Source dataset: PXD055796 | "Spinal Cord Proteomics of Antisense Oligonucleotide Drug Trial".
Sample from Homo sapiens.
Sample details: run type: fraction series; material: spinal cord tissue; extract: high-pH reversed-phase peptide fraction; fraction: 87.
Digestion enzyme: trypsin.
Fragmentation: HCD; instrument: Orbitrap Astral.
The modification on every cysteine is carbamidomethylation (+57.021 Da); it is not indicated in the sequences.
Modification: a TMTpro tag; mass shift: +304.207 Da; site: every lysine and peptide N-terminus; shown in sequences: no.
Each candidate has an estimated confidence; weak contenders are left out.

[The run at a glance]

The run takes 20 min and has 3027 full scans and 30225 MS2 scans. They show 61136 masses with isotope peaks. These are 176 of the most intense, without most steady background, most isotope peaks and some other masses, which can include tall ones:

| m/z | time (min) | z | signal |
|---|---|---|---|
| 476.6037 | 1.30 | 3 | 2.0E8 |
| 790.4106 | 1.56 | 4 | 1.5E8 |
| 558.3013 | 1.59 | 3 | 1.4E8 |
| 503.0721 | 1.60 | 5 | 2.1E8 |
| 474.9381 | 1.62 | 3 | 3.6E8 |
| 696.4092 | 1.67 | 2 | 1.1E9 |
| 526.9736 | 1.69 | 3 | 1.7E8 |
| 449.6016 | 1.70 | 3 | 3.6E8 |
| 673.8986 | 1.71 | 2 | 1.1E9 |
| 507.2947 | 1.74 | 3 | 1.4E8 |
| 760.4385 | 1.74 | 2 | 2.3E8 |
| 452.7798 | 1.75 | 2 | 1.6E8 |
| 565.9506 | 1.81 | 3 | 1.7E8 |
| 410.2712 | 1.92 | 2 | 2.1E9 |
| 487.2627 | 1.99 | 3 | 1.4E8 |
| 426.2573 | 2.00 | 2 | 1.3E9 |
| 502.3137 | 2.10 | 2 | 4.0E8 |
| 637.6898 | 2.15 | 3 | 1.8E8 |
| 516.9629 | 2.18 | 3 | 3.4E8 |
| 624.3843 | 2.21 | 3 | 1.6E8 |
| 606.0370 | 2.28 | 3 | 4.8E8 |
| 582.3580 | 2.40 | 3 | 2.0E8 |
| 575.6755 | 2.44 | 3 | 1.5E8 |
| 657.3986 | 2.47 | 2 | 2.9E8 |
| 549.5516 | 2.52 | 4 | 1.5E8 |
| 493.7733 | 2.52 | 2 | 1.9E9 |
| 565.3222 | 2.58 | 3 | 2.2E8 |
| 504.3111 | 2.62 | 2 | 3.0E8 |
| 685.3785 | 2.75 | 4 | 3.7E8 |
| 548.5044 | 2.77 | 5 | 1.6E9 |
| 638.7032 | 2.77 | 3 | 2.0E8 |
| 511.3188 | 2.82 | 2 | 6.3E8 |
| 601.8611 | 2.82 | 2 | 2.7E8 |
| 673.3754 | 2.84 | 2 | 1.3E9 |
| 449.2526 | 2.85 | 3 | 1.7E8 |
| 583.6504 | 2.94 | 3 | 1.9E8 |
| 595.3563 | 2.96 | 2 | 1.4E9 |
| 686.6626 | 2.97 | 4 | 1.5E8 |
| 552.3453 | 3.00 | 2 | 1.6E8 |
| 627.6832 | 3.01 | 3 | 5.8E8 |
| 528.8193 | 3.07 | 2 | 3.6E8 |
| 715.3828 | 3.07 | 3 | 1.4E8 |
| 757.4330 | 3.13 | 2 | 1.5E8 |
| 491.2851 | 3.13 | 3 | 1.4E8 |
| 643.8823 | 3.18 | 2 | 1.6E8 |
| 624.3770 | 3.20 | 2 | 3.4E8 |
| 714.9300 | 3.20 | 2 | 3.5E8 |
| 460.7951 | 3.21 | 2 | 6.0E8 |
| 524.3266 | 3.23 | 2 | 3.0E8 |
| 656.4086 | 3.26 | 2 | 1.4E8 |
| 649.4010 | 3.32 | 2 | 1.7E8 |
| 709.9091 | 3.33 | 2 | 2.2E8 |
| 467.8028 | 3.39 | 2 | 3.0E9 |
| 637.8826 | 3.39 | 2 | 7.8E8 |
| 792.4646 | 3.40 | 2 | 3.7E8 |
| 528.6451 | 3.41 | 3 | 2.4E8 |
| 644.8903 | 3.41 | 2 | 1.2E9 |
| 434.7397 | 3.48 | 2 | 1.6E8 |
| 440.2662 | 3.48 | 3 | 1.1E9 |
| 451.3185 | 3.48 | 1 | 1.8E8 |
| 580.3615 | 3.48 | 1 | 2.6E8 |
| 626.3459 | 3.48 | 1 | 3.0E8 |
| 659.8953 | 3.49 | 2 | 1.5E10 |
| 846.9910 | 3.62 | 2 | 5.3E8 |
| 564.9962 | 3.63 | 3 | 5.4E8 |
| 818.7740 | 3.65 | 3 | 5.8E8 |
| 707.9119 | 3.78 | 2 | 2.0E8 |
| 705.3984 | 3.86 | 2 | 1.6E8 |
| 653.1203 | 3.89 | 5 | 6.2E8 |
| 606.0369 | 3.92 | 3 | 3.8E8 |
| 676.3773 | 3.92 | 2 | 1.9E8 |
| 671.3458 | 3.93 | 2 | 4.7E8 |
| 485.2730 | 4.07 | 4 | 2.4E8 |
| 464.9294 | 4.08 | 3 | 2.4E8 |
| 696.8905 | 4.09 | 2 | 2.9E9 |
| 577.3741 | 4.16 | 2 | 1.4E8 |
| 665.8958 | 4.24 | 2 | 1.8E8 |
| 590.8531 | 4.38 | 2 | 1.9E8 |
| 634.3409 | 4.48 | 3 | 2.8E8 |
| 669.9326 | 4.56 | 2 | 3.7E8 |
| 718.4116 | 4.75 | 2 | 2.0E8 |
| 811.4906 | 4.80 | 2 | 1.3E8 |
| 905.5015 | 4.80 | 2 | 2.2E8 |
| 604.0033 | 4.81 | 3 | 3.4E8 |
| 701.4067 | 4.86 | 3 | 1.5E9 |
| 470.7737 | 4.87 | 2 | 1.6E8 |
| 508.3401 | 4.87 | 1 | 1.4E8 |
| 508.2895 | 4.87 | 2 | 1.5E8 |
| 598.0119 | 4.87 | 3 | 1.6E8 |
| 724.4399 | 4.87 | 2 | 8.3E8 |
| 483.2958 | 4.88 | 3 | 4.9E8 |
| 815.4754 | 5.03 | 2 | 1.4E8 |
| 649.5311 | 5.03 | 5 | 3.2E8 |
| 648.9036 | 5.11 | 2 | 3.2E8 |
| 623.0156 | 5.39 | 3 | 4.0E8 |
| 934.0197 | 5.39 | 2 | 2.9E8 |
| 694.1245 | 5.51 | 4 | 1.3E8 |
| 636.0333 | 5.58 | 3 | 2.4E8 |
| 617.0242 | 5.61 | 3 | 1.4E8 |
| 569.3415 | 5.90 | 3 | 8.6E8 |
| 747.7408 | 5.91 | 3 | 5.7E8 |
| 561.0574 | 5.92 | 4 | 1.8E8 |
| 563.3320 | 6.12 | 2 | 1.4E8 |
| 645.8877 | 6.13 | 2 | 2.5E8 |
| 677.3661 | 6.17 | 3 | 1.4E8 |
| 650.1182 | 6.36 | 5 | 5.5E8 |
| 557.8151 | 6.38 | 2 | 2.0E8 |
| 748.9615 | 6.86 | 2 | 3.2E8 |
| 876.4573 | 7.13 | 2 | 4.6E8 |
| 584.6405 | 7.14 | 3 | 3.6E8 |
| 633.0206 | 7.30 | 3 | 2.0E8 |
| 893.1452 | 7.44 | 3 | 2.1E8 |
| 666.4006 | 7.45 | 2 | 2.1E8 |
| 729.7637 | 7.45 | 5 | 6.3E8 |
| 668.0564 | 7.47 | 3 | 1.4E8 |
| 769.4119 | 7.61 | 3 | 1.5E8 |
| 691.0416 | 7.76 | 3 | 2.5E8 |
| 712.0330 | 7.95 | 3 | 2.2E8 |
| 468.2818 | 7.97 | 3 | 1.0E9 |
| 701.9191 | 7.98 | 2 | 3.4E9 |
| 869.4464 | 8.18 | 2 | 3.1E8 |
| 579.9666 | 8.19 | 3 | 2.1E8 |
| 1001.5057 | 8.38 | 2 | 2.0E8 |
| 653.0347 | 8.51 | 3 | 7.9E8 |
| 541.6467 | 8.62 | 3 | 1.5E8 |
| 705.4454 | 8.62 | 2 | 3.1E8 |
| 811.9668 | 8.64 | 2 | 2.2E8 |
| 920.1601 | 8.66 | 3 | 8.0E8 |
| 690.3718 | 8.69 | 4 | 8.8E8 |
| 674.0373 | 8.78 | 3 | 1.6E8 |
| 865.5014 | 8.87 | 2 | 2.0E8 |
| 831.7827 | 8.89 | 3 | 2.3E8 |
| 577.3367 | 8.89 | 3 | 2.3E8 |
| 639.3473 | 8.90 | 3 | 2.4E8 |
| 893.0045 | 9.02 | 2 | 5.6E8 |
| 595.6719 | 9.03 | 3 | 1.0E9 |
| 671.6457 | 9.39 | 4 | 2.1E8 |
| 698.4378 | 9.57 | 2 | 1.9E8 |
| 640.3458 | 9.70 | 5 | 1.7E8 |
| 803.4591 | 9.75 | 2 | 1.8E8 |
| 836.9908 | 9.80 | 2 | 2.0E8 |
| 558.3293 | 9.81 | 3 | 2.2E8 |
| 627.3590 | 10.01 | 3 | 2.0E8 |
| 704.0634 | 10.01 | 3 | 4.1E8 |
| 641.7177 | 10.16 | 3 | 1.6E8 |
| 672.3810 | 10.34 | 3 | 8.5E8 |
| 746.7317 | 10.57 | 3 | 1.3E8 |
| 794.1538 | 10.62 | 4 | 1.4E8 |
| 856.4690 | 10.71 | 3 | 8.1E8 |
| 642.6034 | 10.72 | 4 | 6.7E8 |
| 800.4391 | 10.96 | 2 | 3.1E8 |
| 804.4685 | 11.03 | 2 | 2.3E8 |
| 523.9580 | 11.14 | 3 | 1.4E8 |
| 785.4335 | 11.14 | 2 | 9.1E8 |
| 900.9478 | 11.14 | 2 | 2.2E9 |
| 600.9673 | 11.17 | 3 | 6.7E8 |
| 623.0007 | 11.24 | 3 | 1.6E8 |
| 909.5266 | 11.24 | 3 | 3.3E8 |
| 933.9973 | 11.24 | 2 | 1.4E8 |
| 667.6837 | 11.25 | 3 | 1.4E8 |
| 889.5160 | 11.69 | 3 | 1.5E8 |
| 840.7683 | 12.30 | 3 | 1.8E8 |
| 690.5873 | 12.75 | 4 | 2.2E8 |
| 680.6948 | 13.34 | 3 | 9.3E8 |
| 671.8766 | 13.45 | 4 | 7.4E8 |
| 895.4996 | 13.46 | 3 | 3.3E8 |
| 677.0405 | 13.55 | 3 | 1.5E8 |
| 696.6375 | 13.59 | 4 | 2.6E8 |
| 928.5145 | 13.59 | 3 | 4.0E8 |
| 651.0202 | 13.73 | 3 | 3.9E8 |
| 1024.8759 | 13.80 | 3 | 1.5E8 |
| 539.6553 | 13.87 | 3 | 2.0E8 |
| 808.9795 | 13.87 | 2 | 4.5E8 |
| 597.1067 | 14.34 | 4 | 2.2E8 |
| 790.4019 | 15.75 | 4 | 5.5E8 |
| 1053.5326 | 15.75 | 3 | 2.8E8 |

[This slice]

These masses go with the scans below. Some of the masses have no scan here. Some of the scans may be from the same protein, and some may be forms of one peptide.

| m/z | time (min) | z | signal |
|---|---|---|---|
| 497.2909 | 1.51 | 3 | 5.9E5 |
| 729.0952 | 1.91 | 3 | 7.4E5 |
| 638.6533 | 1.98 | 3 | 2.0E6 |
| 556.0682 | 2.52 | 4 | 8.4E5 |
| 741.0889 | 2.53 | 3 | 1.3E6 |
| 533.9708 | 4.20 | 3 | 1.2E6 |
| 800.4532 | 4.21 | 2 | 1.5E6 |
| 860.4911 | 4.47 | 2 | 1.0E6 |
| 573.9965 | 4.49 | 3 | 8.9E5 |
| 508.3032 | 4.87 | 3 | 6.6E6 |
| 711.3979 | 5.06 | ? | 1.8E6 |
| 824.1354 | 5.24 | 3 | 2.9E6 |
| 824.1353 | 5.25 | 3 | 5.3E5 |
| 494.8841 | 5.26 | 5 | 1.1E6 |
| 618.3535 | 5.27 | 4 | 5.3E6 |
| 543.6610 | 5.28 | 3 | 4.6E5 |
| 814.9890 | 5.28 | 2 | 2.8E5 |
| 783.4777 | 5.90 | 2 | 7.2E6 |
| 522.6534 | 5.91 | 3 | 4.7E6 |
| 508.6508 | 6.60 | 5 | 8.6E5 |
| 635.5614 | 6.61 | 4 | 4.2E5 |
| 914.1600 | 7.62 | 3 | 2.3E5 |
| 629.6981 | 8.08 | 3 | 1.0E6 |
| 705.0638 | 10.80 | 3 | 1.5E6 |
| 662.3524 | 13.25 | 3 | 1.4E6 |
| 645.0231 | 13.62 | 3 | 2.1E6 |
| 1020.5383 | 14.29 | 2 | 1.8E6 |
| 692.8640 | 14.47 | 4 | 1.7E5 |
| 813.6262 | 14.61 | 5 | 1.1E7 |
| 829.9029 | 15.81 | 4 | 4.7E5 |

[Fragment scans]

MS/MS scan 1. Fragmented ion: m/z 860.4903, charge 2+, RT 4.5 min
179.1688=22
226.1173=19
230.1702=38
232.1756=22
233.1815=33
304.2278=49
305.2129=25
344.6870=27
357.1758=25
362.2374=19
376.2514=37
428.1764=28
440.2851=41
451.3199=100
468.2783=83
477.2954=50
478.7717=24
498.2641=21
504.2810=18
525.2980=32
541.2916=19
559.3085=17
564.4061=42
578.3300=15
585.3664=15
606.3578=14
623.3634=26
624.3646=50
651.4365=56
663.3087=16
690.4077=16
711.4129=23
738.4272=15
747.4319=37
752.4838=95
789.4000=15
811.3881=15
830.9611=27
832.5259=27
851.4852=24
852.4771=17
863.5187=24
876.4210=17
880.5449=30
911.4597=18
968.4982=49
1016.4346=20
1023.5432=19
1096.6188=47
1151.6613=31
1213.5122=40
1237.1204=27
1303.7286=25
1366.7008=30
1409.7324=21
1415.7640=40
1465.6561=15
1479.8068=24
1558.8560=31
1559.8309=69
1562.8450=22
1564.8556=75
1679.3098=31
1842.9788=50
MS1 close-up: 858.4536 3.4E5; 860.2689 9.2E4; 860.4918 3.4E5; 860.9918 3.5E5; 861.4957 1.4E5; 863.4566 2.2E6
Rank 1: YGVSEQTSLK
Conf.: confident
From: Rho GTPase-activating protein 21 (ARHGAP21, Q5T5U3)
What each peak is:
451.3199 y1
752.4838 y4
468.2783 b1
651.4365 y3
624.3646 b3
968.4982 b6
1096.6188 y7
564.4061 y2
440.2851 a1
525.2980 b2
880.5449 y5
305.2129 intact tag
863.5187 y5-NH3
851.4852 p-H2O^2
606.3578 b3-H2O

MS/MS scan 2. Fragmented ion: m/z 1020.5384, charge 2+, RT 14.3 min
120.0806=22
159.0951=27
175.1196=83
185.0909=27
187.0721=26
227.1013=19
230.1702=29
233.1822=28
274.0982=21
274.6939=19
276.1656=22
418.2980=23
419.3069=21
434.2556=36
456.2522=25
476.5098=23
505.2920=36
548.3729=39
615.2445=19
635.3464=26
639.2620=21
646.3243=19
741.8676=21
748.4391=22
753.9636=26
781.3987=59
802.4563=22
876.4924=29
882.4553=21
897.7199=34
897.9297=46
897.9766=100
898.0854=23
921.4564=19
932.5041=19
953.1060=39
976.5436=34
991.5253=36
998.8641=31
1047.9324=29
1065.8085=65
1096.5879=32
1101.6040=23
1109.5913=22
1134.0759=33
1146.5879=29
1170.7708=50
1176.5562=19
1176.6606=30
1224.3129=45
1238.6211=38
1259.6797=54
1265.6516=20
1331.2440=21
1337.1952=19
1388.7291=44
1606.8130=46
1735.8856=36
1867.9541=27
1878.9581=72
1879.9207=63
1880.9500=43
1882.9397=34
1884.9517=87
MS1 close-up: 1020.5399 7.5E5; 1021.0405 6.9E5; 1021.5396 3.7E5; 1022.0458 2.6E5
Rank 1: EAFETGGLEAALSWVR
Conf.: confident
From: Immunity-related GTPase family Q protein (IRGQ, Q8WZA9)
What each peak is:
175.1196 y1
781.3987 b4
1259.6797 y12
1606.8130 y15
1388.7291 y13
1238.6211 b9
434.2556 b1
505.2920 b2
1101.6040 y10
802.4563 y7
1109.5913 b8
120.0806 F immonium
882.4553 b5
921.4564 b6-H2O

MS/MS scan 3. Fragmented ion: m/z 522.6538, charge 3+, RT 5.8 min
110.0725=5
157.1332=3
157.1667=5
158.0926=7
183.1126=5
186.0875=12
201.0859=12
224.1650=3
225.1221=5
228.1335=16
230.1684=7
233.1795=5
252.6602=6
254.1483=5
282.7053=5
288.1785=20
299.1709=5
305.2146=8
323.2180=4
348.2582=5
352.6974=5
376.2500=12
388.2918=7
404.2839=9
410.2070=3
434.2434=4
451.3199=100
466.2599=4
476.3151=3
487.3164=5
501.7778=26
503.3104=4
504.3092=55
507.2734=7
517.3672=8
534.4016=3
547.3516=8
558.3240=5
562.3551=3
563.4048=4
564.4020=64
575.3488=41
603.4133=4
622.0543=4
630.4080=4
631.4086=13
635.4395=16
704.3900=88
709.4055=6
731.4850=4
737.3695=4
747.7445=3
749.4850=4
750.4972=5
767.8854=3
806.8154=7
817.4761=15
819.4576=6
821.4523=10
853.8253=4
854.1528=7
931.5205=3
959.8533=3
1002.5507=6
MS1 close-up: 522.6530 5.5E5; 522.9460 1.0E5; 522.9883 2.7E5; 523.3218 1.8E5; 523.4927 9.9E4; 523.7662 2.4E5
Rank 1: AQAELNALK
Conf.: confident
From: Tumor susceptibility gene 101 protein (TSG101, Q99816)
What each peak is:
451.3199 y1
704.3900 b4
564.4020 y2
504.3092 b2
575.3488 b3
228.1335 int(LN)
635.4395 y3
817.4761 b5
186.0875 int(NA)
201.0859 int(AE)
376.2500 b1
547.3516 a3
305.2146 intact tag
158.0926 int(NA-CO)
1002.5507 b7
282.7053 y2^2
558.3240 b3-NH3
348.2582 a1
299.1709 int(LNA)
749.4850 y4
476.3151 a2
931.5205 b6

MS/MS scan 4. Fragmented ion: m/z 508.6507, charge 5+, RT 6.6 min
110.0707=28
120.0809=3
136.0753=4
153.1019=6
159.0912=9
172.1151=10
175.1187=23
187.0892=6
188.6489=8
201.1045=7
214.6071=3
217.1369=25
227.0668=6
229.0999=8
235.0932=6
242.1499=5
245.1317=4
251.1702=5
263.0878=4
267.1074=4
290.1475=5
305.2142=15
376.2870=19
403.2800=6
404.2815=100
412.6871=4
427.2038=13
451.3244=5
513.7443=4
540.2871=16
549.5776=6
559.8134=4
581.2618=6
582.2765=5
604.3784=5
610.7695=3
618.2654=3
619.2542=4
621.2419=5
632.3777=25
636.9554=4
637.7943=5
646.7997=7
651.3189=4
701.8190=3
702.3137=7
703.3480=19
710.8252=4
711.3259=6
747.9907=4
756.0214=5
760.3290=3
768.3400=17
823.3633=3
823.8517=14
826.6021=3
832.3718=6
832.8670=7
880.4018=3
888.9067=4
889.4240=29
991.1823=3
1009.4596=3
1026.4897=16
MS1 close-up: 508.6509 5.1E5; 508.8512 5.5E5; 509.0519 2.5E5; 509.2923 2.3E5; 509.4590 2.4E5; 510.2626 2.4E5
Rank 1: VPMMLQDQEHHWYLHDR
Conf.: confident
From: Kallistatin (SERPINA4, P29622)
What each peak is:
404.2815 b1
889.4240 y6
110.0707 H immonium
632.3777 b3
217.1369 int(ML-CO)
175.1187 y1
703.3480 y5
376.2870 a1
768.3400 y11^2
1026.4897 y7
540.2871 y4
305.2142 intact tag
823.8517 y12-NH3^2
427.2038 y3
159.0912 W immonium
229.0999 int(PM)
201.1045 int(PM-CO)
832.8670 y12^2+i
702.3137 y10-NH3^2
646.7997 y9^2
235.0932 int(MM-CO)
832.3718 y12^2
582.2765 y8^2
604.3784 a3
290.1475 y2
637.7943 y9-H2O^2
242.1499 int(LQ)
245.1317 int(ML)
888.9067 y13^2
513.7443 y7^2
136.0753 Y immonium
267.1074 int(EH)
263.0878 int(MM)
710.8252 y10^2
823.3633 y12-H2O^2
701.8190 y10-H2O^2
880.4018 y13-NH3^2
1009.4596 y7-NH3

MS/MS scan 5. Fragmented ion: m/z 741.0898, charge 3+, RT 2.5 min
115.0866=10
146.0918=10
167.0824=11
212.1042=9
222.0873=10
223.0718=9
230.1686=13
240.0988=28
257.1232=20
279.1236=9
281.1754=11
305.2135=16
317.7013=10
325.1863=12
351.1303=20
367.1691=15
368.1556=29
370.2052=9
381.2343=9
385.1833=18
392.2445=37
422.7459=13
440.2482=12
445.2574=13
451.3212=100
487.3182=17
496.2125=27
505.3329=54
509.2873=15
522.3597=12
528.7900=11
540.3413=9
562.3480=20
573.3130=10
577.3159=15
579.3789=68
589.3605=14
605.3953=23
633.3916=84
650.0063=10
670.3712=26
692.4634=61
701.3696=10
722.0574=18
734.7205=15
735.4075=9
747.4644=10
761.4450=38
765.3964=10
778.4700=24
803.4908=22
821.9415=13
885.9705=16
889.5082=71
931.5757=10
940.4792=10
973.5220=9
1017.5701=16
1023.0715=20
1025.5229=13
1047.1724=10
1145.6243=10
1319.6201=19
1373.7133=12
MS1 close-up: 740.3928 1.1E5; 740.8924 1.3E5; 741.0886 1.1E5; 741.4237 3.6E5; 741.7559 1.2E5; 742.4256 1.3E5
Rank 1: SLQQQQQQQQLQK
Conf.: confident
From: Misshapen-like kinase 1 (MINK1, Q8N4C8)
What each peak is:
451.3212 y1
633.3916 b3
889.5082 b5
579.3789 y2
692.4634 y3
505.3329 b2
761.4450 b4
392.2445 b1
605.3953 a3
803.4908 y4-NH3
257.1232 int(QQ)
562.3480 y2-NH3
385.1833 int(QQQ)
487.3182 b2-H2O
305.2135 intact tag
1017.5701 b6
1145.6243 b7
735.4075 p-NH3^3

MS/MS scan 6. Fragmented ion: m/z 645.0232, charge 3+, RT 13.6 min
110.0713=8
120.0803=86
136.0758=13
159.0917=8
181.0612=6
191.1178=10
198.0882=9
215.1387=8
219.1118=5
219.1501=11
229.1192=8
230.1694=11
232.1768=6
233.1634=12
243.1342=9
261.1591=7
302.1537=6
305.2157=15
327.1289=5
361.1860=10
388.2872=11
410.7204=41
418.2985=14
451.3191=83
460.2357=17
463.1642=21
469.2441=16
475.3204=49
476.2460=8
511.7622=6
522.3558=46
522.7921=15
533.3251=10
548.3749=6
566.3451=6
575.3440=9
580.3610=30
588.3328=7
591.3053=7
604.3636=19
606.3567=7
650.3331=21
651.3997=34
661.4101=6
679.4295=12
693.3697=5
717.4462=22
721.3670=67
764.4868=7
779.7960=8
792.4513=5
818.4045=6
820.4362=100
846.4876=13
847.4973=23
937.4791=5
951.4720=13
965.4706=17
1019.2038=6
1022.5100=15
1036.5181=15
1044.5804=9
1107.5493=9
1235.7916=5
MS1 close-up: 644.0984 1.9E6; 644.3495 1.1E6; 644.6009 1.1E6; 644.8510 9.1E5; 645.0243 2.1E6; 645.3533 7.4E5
Rank 1: DTEAVMAFLEAK
Conf.: confident
From: Centrosomal protein of 170 kDa (CEP170, Q5SW79)
What each peak is:
820.4362 b5
120.0803 F immonium
451.3191 y1
721.3670 b4
522.3558 y2
651.3997 y3
650.3331 b3
305.2157 intact tag
1022.5100 b7
951.4720 b6
233.1634 int(FL-CO)
191.1178 int(AF-CO)
243.1342 int(LE)
215.1387 int(LE-CO)
261.1591 int(FL)
764.4868 y4
302.1537 int(AVM)
693.3697 a4
219.1118 int(AF)

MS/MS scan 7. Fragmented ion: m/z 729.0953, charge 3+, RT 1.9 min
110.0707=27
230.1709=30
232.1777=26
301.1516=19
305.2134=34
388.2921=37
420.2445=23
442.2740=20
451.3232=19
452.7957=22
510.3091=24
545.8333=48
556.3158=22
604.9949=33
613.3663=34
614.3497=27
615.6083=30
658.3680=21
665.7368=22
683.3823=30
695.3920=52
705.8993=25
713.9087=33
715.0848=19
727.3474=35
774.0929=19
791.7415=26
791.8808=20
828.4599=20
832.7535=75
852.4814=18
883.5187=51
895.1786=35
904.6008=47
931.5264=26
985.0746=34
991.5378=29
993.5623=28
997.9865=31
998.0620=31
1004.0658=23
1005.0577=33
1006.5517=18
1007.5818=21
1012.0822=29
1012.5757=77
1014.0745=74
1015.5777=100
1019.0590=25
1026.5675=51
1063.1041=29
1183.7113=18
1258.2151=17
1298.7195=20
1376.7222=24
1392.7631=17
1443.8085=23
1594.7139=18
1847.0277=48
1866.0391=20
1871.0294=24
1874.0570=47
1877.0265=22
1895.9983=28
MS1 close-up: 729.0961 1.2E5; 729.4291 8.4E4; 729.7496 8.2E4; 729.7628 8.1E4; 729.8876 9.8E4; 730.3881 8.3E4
Rank 1: DKQDADRPLSK
Conf.: probable
From: Centrosomal protein of 170 kDa (CEP170, Q5SW79)
What each peak is:
883.5187 y10^2
545.8333 y7^2
904.6008 y5
305.2134 intact tag
510.3091 y6^2
420.2445 b1
452.7957 y5^2
658.3680 y9-H2O^2
451.3232 y1

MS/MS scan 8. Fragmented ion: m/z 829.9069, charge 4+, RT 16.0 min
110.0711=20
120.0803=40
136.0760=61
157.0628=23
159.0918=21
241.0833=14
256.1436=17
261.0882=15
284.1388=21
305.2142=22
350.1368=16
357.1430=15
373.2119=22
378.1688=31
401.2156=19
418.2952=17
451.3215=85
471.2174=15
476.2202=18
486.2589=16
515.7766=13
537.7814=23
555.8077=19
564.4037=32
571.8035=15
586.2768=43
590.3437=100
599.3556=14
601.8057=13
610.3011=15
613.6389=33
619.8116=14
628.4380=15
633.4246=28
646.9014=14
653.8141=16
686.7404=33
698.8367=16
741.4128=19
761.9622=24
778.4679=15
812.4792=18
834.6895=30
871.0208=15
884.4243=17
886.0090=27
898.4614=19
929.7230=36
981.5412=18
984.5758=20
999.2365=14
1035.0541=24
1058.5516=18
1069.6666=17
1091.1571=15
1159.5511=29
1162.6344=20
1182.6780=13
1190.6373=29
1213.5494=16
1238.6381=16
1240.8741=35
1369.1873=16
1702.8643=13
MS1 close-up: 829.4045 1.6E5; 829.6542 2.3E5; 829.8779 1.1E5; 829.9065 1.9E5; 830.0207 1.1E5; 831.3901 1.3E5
Rank 1: VADPWGGSYMMECLTNDVYDAALK isolated at M+2
Conf.: possible
From: Methylmalonyl-CoA mutase, mitochondrial (MMUT, P22033), if the peptide is right
What each peak is:
590.3437 b3
451.3215 y1
136.0760 Y immonium
564.4037 y2
378.1688 int(DVY)
305.2142 intact tag
159.0918 W immonium
984.5758 y6
350.1368 int(YDA)

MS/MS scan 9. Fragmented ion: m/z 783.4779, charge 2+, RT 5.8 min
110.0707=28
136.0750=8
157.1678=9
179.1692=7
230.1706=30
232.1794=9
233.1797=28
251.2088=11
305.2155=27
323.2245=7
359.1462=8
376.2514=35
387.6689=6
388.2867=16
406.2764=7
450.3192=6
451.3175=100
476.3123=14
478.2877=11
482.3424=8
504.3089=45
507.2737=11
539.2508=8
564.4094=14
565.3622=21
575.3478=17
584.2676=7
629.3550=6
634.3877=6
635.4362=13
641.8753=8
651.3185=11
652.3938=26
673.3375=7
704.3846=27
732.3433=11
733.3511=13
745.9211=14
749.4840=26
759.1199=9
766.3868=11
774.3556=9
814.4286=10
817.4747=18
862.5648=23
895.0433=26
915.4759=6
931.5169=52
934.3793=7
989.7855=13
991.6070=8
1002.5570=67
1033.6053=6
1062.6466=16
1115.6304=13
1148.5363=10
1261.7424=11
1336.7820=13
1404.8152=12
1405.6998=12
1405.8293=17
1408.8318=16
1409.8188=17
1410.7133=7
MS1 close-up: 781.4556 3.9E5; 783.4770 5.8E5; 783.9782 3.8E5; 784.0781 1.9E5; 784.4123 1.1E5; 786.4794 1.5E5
The same neutral mass as scan 3, at another charge and at about the same time. The peaks in common include that scan's b4, b5, b6, b7, y1, y2, y3 and y4.
Rank 1: AQAELNALK
Conf.: confident
From: Tumor susceptibility gene 101 protein (TSG101, Q99816)
What each peak is:
451.3175 y1
1002.5570 b7
931.5169 b6
504.3089 b2
376.2514 b1
704.3846 b4
305.2155 intact tag
749.4840 y4
862.5648 y5
817.4747 b5
575.3478 b3
1062.6466 y7
564.4094 y2
476.3123 a2
635.4362 y3
1115.6304 b8
991.6070 y6

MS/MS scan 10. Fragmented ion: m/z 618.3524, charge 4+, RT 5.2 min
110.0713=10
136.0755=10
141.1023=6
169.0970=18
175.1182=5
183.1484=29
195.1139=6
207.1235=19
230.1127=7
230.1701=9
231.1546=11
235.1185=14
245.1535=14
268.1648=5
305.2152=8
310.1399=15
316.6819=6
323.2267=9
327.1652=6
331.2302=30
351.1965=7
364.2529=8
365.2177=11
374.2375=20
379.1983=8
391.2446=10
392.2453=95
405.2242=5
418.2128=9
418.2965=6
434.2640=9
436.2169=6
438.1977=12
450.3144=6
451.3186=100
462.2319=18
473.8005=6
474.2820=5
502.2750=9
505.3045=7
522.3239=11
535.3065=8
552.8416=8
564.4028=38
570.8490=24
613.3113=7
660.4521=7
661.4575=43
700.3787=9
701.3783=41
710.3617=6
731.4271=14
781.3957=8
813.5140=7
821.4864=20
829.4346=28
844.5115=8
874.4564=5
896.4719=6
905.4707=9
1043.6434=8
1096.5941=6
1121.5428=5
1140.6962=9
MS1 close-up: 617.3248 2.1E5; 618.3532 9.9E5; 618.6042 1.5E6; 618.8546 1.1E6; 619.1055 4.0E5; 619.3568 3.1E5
Rank 1: SPPDQPAVPHPPPSTPIK
Conf.: confident
From: Alpha-adducin (ADD1, P35611)
What each peak is:
451.3186 y1
392.2453 b1
661.4575 y3
701.3783 b4
564.4028 y2
331.2302 y3^2
829.4346 b5
570.8490 y8^2
821.4864 y13^2
207.1235 int(PH-CO)
169.0970 int(PA)
310.1399 int(PPD)
235.1185 int(PH)
438.1977 int(PPDQ)
522.3239 y7^2
365.2177 int(PAVP)
110.0713 H immonium
905.4707 b15^2
1140.6962 y8
502.2750 int(PAVPH)
379.1983 int(PPPS)
305.2152 intact tag
1043.6434 y7
364.2529 a1
613.3113 int(PHPPPS)
1096.5941 b8
473.8005 y6^2
195.1139 int(PP)
896.4719 b15-H2O^2
141.1023 int(PA-CO)
268.1648 int(PAV)
405.2242 int(AVPH)

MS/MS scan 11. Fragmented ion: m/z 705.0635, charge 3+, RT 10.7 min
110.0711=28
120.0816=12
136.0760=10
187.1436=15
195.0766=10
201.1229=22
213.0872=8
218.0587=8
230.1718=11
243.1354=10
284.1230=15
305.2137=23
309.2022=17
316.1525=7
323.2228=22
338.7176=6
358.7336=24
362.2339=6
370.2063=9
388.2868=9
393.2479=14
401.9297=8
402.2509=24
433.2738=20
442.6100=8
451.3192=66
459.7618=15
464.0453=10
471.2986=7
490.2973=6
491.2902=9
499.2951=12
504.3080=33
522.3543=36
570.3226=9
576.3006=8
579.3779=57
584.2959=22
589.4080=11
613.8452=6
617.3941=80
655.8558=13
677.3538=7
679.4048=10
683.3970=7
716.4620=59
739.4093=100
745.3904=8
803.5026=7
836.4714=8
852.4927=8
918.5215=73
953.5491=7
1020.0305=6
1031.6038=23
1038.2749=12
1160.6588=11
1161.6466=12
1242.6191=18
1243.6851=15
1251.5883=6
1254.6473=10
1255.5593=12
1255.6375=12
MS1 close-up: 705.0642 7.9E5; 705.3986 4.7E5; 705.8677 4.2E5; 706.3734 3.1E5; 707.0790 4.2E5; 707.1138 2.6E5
Rank 1: QALVSDLETICGAK
Conf.: confident
From: Tripartite motif-containing protein 3 (TRIM3, O75382)
What each peak is:
739.4093 y4
617.3941 b3
918.5215 b6
451.3192 y1
716.4620 b4
579.3779 y3
522.3543 y2
504.3080 b2
305.2137 intact tag
1031.6038 b7
433.2738 b1
1243.6851 b9-H2O
655.8558 y9^2
1160.6588 b8
243.1354 int(LE)
370.2063 y4^2
218.0587 int(CG)
852.4927 y5
803.5026 b5
316.1525 int(SDL)
953.5491 y6

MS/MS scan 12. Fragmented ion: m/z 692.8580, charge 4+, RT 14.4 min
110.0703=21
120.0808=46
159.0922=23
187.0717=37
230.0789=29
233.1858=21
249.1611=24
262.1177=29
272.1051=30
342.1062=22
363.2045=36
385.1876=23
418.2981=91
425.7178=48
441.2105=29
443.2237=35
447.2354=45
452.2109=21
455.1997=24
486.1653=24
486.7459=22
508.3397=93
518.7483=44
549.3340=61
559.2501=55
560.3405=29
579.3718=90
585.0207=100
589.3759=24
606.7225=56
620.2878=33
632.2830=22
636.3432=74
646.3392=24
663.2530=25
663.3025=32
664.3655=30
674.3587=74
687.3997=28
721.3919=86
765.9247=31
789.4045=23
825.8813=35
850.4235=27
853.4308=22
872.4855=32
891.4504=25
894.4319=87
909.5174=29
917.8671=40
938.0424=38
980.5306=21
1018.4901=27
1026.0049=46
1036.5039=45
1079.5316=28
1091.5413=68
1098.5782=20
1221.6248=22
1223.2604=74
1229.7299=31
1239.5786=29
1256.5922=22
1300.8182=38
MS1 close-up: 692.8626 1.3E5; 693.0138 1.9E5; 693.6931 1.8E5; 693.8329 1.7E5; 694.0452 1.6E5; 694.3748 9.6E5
Rank 1: none found

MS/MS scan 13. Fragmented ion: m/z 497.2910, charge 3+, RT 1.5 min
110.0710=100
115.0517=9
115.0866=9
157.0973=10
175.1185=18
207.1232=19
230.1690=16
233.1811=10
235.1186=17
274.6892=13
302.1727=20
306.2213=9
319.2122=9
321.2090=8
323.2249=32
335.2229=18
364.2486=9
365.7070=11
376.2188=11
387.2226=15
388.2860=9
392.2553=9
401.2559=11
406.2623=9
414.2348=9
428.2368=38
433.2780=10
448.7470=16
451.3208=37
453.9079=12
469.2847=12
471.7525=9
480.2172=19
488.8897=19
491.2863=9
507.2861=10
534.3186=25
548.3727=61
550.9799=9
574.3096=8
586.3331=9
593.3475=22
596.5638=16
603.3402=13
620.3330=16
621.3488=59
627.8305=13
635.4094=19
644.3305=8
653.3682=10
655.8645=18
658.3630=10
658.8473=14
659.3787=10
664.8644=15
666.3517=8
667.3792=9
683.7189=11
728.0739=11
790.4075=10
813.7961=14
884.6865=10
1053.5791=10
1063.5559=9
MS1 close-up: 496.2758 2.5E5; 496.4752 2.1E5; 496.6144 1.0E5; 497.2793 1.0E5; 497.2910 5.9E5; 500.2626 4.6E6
Rank 1: TQSPHSPK
Conf.: confident
From: Rho GTPase-activating protein 21 (ARHGAP21, Q5T5U3)
What each peak is:
110.0710 H immonium
548.3727 y2
621.3488 b3
428.2368 b5^2
451.3208 y1
534.3186 b2
635.4094 y3
603.3402 b3-H2O
274.6892 y2^2
491.2863 p-H2O^3
406.2623 b1
471.7525 b6^2

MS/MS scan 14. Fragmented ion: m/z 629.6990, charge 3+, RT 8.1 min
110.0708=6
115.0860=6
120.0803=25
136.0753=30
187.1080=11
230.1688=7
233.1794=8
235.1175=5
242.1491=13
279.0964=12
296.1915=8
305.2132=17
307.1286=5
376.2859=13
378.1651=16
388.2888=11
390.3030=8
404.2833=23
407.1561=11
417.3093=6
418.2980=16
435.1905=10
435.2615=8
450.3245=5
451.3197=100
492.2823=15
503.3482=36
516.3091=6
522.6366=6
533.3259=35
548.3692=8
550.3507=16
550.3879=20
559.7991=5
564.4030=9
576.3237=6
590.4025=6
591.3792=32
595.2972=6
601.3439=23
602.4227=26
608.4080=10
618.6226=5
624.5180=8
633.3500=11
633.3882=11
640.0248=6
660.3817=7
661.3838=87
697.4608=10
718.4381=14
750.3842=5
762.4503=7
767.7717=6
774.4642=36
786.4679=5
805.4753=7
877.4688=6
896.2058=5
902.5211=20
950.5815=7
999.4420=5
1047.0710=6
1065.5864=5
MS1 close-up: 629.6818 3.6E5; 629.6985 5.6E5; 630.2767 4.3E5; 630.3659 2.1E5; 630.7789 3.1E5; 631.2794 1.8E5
Rank 1: LDQLQYDVR(cit)K
Conf.: probable
From: Misshapen-like kinase 1 (MINK1, Q8N4C8)
What each peak is:
451.3197 y1
661.3838 b3
774.4642 b4
533.3259 b2
591.3792 y2-NH3
136.0753 Y immonium
902.5211 b5
305.2132 intact tag
378.1651 int(YDV)
418.2980 b1
242.1491 int(QL)
279.0964 int(YD)
633.3882 a3
407.1561 int(QYD)
608.4080 y2
296.1915 y2-NH3^2
390.3030 a1
805.4753 y4-NH3
1065.5864 b6

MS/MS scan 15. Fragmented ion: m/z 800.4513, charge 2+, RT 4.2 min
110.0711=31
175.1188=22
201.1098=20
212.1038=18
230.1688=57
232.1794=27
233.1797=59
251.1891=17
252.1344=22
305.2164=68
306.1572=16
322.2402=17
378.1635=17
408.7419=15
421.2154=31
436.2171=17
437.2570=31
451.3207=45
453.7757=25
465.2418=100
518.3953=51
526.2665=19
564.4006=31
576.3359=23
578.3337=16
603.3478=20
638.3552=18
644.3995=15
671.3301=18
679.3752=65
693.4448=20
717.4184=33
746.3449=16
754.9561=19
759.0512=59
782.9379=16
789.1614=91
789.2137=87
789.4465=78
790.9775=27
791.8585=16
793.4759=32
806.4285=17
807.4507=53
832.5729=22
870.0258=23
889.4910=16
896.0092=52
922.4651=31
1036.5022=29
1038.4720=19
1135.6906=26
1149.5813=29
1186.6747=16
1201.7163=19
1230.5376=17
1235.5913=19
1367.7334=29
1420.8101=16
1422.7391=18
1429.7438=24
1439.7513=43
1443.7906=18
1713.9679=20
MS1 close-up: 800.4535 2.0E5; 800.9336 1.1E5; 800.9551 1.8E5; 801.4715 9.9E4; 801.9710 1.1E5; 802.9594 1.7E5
Rank 1: CLTQNDLK
Conf.: confident
From: Rho-associated protein kinase 2 (ROCK2, O75116)
What each peak is:
465.2418 b1
305.2164 intact tag
679.3752 b3
807.4507 b4
451.3207 y1
793.4759 y4
564.4006 y2
437.2570 a1
1149.5813 b7
1036.5022 b6
578.3337 b2

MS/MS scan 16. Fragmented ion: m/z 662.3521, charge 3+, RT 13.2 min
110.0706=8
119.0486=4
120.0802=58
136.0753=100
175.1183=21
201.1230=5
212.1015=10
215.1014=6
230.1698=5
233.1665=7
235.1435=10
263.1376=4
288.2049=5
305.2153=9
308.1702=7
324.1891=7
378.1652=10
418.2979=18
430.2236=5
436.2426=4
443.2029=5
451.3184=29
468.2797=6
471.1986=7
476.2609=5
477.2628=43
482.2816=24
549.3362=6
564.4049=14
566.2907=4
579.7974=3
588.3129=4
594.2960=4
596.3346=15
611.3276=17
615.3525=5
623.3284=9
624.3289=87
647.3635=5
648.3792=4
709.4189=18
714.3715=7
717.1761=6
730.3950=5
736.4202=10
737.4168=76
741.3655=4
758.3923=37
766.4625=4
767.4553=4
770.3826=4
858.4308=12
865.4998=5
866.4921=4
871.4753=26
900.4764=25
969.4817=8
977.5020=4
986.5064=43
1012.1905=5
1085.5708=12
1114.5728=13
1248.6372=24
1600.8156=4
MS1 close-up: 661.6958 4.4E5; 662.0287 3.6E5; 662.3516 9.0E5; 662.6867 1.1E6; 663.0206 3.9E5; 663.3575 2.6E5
Rank 1: GDFIYVDIFEGHLR
Conf.: confident
From: Chondroitin sulfate proteoglycan 4 (CSPG4, Q6UVK1)
What each peak is:
136.0753 Y immonium
624.3289 b3
737.4168 b4
120.0802 F immonium
986.5064 y8
477.2628 b2
758.3923 y6
871.4753 y7
900.4764 b5
482.2816 y4
1248.6372 y10
175.1183 y1
709.4189 a4
611.3276 y5
596.3346 a3
1114.5728 b7
1085.5708 y9
378.1652 int(YVD)
235.1435 int(YV-CO)
305.2153 intact tag
110.0706 H immonium
969.4817 y8-NH3
308.1702 int(GHL)
471.1986 int(FEGH)
215.1014 int(VD)
288.2049 y2
741.3655 y6-NH3
594.2960 y5-NH3
436.2426 y7^2
263.1376 int(YV)

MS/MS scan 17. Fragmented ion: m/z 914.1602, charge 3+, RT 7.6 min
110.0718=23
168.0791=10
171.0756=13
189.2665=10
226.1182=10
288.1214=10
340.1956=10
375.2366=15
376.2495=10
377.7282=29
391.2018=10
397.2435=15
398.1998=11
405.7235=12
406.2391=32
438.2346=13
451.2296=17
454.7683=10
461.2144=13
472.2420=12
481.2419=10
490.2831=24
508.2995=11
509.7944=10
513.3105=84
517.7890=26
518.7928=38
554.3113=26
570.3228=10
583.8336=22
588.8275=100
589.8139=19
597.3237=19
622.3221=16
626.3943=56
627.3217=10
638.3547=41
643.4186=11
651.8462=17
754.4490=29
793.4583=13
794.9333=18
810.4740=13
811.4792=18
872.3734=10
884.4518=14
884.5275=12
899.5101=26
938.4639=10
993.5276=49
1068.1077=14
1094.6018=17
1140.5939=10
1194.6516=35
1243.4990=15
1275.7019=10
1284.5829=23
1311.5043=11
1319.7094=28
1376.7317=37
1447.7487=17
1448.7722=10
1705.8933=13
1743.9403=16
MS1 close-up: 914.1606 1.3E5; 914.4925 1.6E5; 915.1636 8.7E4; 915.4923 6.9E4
Rank 1: AHLQGPAGASVAGPQTSEAFAITVR
Conf.: confident
From: Chondroitin sulfate proteoglycan 4 (CSPG4, Q6UVK1)
What each peak is:
588.8275 b10-H2O^2
513.3105 b2
626.3943 b3
993.5276 y9
638.3547 b11-H2O^2
518.7928 b8^2
1376.7317 y13
1194.6516 b10
406.2391 b5^2
377.7282 b4^2
754.4490 b4
1319.7094 y12
554.3113 b9^2
490.2831 b7^2
110.0718 H immonium
811.4792 b5
1094.6018 y10
651.8462 y12-NH3^2
1447.7487 y14
375.2366 y3
397.2435 b5-H2O^2
793.4583 b5-H2O
226.1182 int(PQ)
376.2495 b1
1275.7019 b11-H2O
454.7683 b6^2
509.7944 b8-H2O^2

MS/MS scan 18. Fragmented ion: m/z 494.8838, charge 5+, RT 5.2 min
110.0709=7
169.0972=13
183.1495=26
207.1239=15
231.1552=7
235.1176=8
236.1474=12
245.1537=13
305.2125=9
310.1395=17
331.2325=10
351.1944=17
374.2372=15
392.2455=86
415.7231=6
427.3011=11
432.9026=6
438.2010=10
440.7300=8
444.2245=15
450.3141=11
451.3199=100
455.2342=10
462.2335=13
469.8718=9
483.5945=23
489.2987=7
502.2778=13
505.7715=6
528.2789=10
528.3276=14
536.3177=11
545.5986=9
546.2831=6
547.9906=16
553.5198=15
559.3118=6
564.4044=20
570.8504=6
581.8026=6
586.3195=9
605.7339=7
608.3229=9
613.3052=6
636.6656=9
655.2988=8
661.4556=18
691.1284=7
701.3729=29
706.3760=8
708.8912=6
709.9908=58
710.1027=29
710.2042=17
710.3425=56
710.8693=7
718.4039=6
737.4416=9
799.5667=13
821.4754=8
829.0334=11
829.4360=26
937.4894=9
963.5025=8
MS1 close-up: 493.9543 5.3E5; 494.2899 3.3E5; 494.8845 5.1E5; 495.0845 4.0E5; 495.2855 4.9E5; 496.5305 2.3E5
Same neutral mass as scan 10, in a different charge state and at about the same time. The peaks in common include scan 10's b4, b5, y1, y2, y3, y3^2, y8^2 and y13^2.
Rank 1: SPPDQPAVPHPPPSTPIK
Conf.: confident
From: Alpha-adducin (ADD1, P35611)
What each peak is:
451.3199 y1
392.2455 b1
701.3729 b4
829.4360 b5
564.4044 y2
661.4556 y3
310.1395 int(PPD)
547.9906 y13^3
502.2778 int(PAVPH)
331.2325 y3^2
438.2010 int(PPDQ)
737.4416 y11^2
305.2125 intact tag
821.4754 y13^2
110.0709 H immonium
489.2987 b2
613.3052 int(PHPPPS)
570.8504 y8^2

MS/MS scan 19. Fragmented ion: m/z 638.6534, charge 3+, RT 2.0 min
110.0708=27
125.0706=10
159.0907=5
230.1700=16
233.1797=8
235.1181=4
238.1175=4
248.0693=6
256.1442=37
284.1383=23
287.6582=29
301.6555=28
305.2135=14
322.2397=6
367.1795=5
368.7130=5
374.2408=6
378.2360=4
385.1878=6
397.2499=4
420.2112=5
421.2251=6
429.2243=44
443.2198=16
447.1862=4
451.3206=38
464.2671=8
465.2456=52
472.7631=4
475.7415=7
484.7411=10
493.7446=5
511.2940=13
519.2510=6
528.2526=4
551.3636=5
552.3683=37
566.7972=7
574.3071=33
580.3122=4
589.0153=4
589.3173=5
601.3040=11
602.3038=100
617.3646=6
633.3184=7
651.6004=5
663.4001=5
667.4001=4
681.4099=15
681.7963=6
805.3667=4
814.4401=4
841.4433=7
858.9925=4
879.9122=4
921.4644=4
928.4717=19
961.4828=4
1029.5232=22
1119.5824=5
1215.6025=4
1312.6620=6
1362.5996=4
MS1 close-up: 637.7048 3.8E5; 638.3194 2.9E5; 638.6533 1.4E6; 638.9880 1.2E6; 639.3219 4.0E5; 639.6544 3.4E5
Rank 1: CHPWTSCETK
Conf.: confident
From: Tumor necrosis factor receptor superfamily member 5 (CD40, P25942)
What each peak is:
602.3038 b2
465.2456 b1
451.3206 y1
256.1442 int(PW-CO)
552.3683 y2
574.3071 a2
301.6555 b2^2
110.0708 H immonium
284.1383 int(PW)
1029.5232 y6
928.4717 y5
443.2198 b4^2
681.4099 y3
305.2135 intact tag
484.7411 b5-H2O^2
841.4433 y4
385.1878 int(PWT)
681.7963 b8^2
421.2251 y4^2
248.0693 int(SC)
1312.6620 y8
159.0907 W immonium
493.7446 b5^2
663.4001 y3-H2O
367.1795 int(PWT-H2O)
235.1181 int(HP)
1362.5996 b8
528.2526 b6-H2O^2
1215.6025 y7

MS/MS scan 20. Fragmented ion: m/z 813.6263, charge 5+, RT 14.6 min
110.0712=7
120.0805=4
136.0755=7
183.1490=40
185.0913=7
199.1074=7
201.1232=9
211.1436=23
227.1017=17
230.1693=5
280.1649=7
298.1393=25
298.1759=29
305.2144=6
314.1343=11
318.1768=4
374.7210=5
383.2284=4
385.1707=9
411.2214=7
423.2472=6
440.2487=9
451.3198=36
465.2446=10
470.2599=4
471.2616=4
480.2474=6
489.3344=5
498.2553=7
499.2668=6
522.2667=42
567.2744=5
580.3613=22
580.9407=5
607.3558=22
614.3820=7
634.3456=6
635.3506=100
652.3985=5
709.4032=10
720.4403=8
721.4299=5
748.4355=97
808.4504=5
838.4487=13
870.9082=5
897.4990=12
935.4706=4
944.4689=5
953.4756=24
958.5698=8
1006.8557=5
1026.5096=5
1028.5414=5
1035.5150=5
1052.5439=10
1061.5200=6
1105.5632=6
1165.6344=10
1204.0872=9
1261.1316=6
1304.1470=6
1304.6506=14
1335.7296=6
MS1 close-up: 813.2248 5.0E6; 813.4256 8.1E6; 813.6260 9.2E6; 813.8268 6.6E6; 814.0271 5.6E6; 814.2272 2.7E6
Rank 1: CGLLPISPEALSLGEVAYHDYHGILVDEEEK isolated at M+2
Conf.: confident
From: Alpha-adducin (ADD1, P35611)
What each peak is:
635.3506 b3
748.4355 b4
522.2667 b2
183.1490 int(LP-CO)
451.3198 y1
298.1759 int(PIS)
298.1393 int(PEA)
953.4756 y5
211.1436 int(LP)
607.3558 a3
580.3613 y2
227.1017 int(PE)
1304.6506 y20^2+i
838.4487 y4
314.1343 int(SPE)
709.4032 y3
1165.6344 y7
465.2446 b1
1052.5439 y6
201.1232 int(IS)
1204.0872 y18^2
385.1707 int(SPEA)
720.4403 a4
958.5698 b6
280.1649 int(PIS-H2O)
110.0712 H immonium
411.2214 int(PEAL)
136.0755 Y immonium
498.2553 int(PEALS)
199.1074 int(PE-CO)
185.0913 int(SP)
1105.5632 y27^3
1335.7296 y9
1061.5200 y15^2
1304.1470 y20^2
305.2144 intact tag
1035.5150 y25^3
944.4689 y13^2
935.4706 y5-H2O

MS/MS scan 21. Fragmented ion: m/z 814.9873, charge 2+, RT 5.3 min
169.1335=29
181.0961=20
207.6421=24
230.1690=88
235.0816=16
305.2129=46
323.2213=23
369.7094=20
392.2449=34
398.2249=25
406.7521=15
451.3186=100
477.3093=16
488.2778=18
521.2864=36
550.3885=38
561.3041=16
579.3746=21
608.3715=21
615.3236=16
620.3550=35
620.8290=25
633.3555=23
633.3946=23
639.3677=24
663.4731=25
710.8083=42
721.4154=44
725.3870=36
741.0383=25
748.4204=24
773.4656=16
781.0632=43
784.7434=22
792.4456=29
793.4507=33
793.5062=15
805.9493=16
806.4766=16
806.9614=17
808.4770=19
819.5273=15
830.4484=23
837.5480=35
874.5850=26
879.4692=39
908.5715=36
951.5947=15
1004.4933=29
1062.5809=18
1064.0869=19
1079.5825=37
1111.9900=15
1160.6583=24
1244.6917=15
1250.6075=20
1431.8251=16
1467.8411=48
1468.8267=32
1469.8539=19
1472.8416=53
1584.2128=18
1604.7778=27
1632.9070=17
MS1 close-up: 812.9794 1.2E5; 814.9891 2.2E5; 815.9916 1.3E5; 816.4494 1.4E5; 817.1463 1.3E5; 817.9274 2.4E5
Rank 1: SEVTASSLVK
Conf.: confident
From: Alpha-adducin (ADD1, P35611)
What each peak is:
451.3186 y1
305.2129 intact tag
721.4154 b4
879.4692 b6
550.3885 y2
1079.5825 b8
521.2864 b2
908.5715 y6
837.5480 y5
620.3550 b3
392.2449 b1
792.4456 b5
663.4731 y3
1160.6583 b9-H2O
806.4766 p-NH3^2
819.5273 y5-H2O

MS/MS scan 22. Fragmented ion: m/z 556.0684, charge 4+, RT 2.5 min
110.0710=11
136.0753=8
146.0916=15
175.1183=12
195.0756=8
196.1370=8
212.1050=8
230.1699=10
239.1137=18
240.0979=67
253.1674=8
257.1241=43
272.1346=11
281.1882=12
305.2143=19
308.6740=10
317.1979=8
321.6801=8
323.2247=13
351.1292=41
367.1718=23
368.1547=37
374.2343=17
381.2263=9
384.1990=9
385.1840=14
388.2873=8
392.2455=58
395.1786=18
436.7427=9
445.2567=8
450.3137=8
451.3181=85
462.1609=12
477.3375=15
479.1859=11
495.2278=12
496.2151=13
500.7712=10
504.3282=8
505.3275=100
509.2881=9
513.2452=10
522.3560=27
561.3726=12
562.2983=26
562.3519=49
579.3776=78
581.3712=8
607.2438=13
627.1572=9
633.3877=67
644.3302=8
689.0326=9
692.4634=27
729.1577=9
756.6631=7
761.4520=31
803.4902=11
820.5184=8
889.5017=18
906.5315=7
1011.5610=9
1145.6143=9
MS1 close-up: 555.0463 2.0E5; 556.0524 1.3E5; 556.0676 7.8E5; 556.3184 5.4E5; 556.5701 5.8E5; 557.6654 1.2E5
The same neutral mass as scan 5, in a different charge state and at about the same time. Recurring here: that scan's b2, b3, b4, b5, b7, y1, y2 and y3.
Rank 1: SLQQQQQQQQLQK
Conf.: confident
From: Misshapen-like kinase 1 (MINK1, Q8N4C8)
What each peak is:
505.3275 b2
451.3181 y1
579.3776 y2
633.3877 b3
392.2455 b1
562.3519 y2-NH3
257.1241 int(QQ)
761.4520 b4
692.4634 y3
305.2143 intact tag
889.5017 b5
477.3375 a2
385.1840 int(QQQ)
803.4902 y4-NH3
1145.6143 b7
820.5184 y4

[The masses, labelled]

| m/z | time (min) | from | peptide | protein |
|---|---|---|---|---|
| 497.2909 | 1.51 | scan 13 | TQSPHSPK | ARHGAP21 |
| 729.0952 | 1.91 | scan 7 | DKQDADRPLSK | CEP170 |
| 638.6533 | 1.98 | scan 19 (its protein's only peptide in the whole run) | CHPWTSCETK | CD40 (rests on one peptide) |
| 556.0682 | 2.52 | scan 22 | SLQQQQQQQQLQK | MINK1 |
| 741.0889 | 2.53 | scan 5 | SLQQQQQQQQLQK | MINK1 |
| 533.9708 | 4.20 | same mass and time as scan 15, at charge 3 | CLTQNDLK | ROCK2 |
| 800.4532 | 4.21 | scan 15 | CLTQNDLK | ROCK2 |
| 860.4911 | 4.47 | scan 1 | YGVSEQTSLK | ARHGAP21 |
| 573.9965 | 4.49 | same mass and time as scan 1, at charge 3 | YGVSEQTSLK | ARHGAP21 |
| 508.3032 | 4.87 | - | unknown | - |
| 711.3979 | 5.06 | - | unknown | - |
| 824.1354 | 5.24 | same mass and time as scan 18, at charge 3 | SPPDQPAVPHPPPSTPIK | ADD1 |
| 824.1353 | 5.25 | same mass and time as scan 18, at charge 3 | SPPDQPAVPHPPPSTPIK | ADD1 |
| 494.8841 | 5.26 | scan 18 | SPPDQPAVPHPPPSTPIK | ADD1 |
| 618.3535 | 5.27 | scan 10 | SPPDQPAVPHPPPSTPIK | ADD1 |
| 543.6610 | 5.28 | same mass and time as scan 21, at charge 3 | SEVTASSLVK | ADD1 |
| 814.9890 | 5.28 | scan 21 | SEVTASSLVK | ADD1 |
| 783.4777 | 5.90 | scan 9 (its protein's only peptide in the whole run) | AQAELNALK | TSG101 (rests on one peptide) |
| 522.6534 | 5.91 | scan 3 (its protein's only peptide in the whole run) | AQAELNALK | TSG101 (rests on one peptide) |
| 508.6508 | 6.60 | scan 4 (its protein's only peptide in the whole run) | VPMMLQDQEHHWYLHDR | SERPINA4 (rests on one peptide) |
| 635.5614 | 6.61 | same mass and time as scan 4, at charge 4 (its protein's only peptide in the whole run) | VPMMLQDQEHHWYLHDR | SERPINA4 (rests on one peptide) |
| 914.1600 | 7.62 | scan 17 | AHLQGPAGASVAGPQTSEAFAITVR | CSPG4 |
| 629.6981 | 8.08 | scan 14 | LDQLQYDVR(cit)K | MINK1 |
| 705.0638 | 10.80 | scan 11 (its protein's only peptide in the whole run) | QALVSDLETICGAK | TRIM3 (rests on one peptide) |
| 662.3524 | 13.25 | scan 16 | GDFIYVDIFEGHLR | CSPG4 |
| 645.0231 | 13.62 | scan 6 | DTEAVMAFLEAK | CEP170 |
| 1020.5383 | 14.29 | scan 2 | EAFETGGLEAALSWVR | IRGQ |
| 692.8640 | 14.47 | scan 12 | unknown | - |
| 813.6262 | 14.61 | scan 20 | CGLLPISPEALSLGEVAYHDYHGILVDEEEK isolated at M+2 | ADD1 |
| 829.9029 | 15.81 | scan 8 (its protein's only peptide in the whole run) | VADPWGGSYMMECLTNDVYDAALK isolated at M+2 (uncertain) | MMUT, if the peptide is right (rests on one peptide) |

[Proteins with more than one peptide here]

- Scans 1 and 13: 2 peptides of Rho GTPase-activating protein 21 (ARHGAP21, Q5T5U3). These scans cover residues 303-312 and 1094-1101 of its 1958 residues.
- Scans 5, 14 and 22: 2 peptides of Misshapen-like kinase 1 (MINK1, Q8N4C8). These scans cover residues 478-490 and 982-991 of its 1332 residues.
- Scans 6 and 7: 2 peptides of Centrosomal protein of 170 kDa (CEP170, Q5SW79). These scans cover residues 690-700 and 896-907 of its 1584 residues.
- Scans 10, 18, 20 and 21: 3 peptides of Alpha-adducin (ADD1, P35611). These scans cover residues 190-199, 253-283 and 600-617 of its 737 residues.
- Scans 16 and 17: 2 peptides of Chondroitin sulfate proteoglycan 4 (CSPG4, Q6UVK1). These scans cover residues 248-261 and 1802-1826 of its 2322 residues.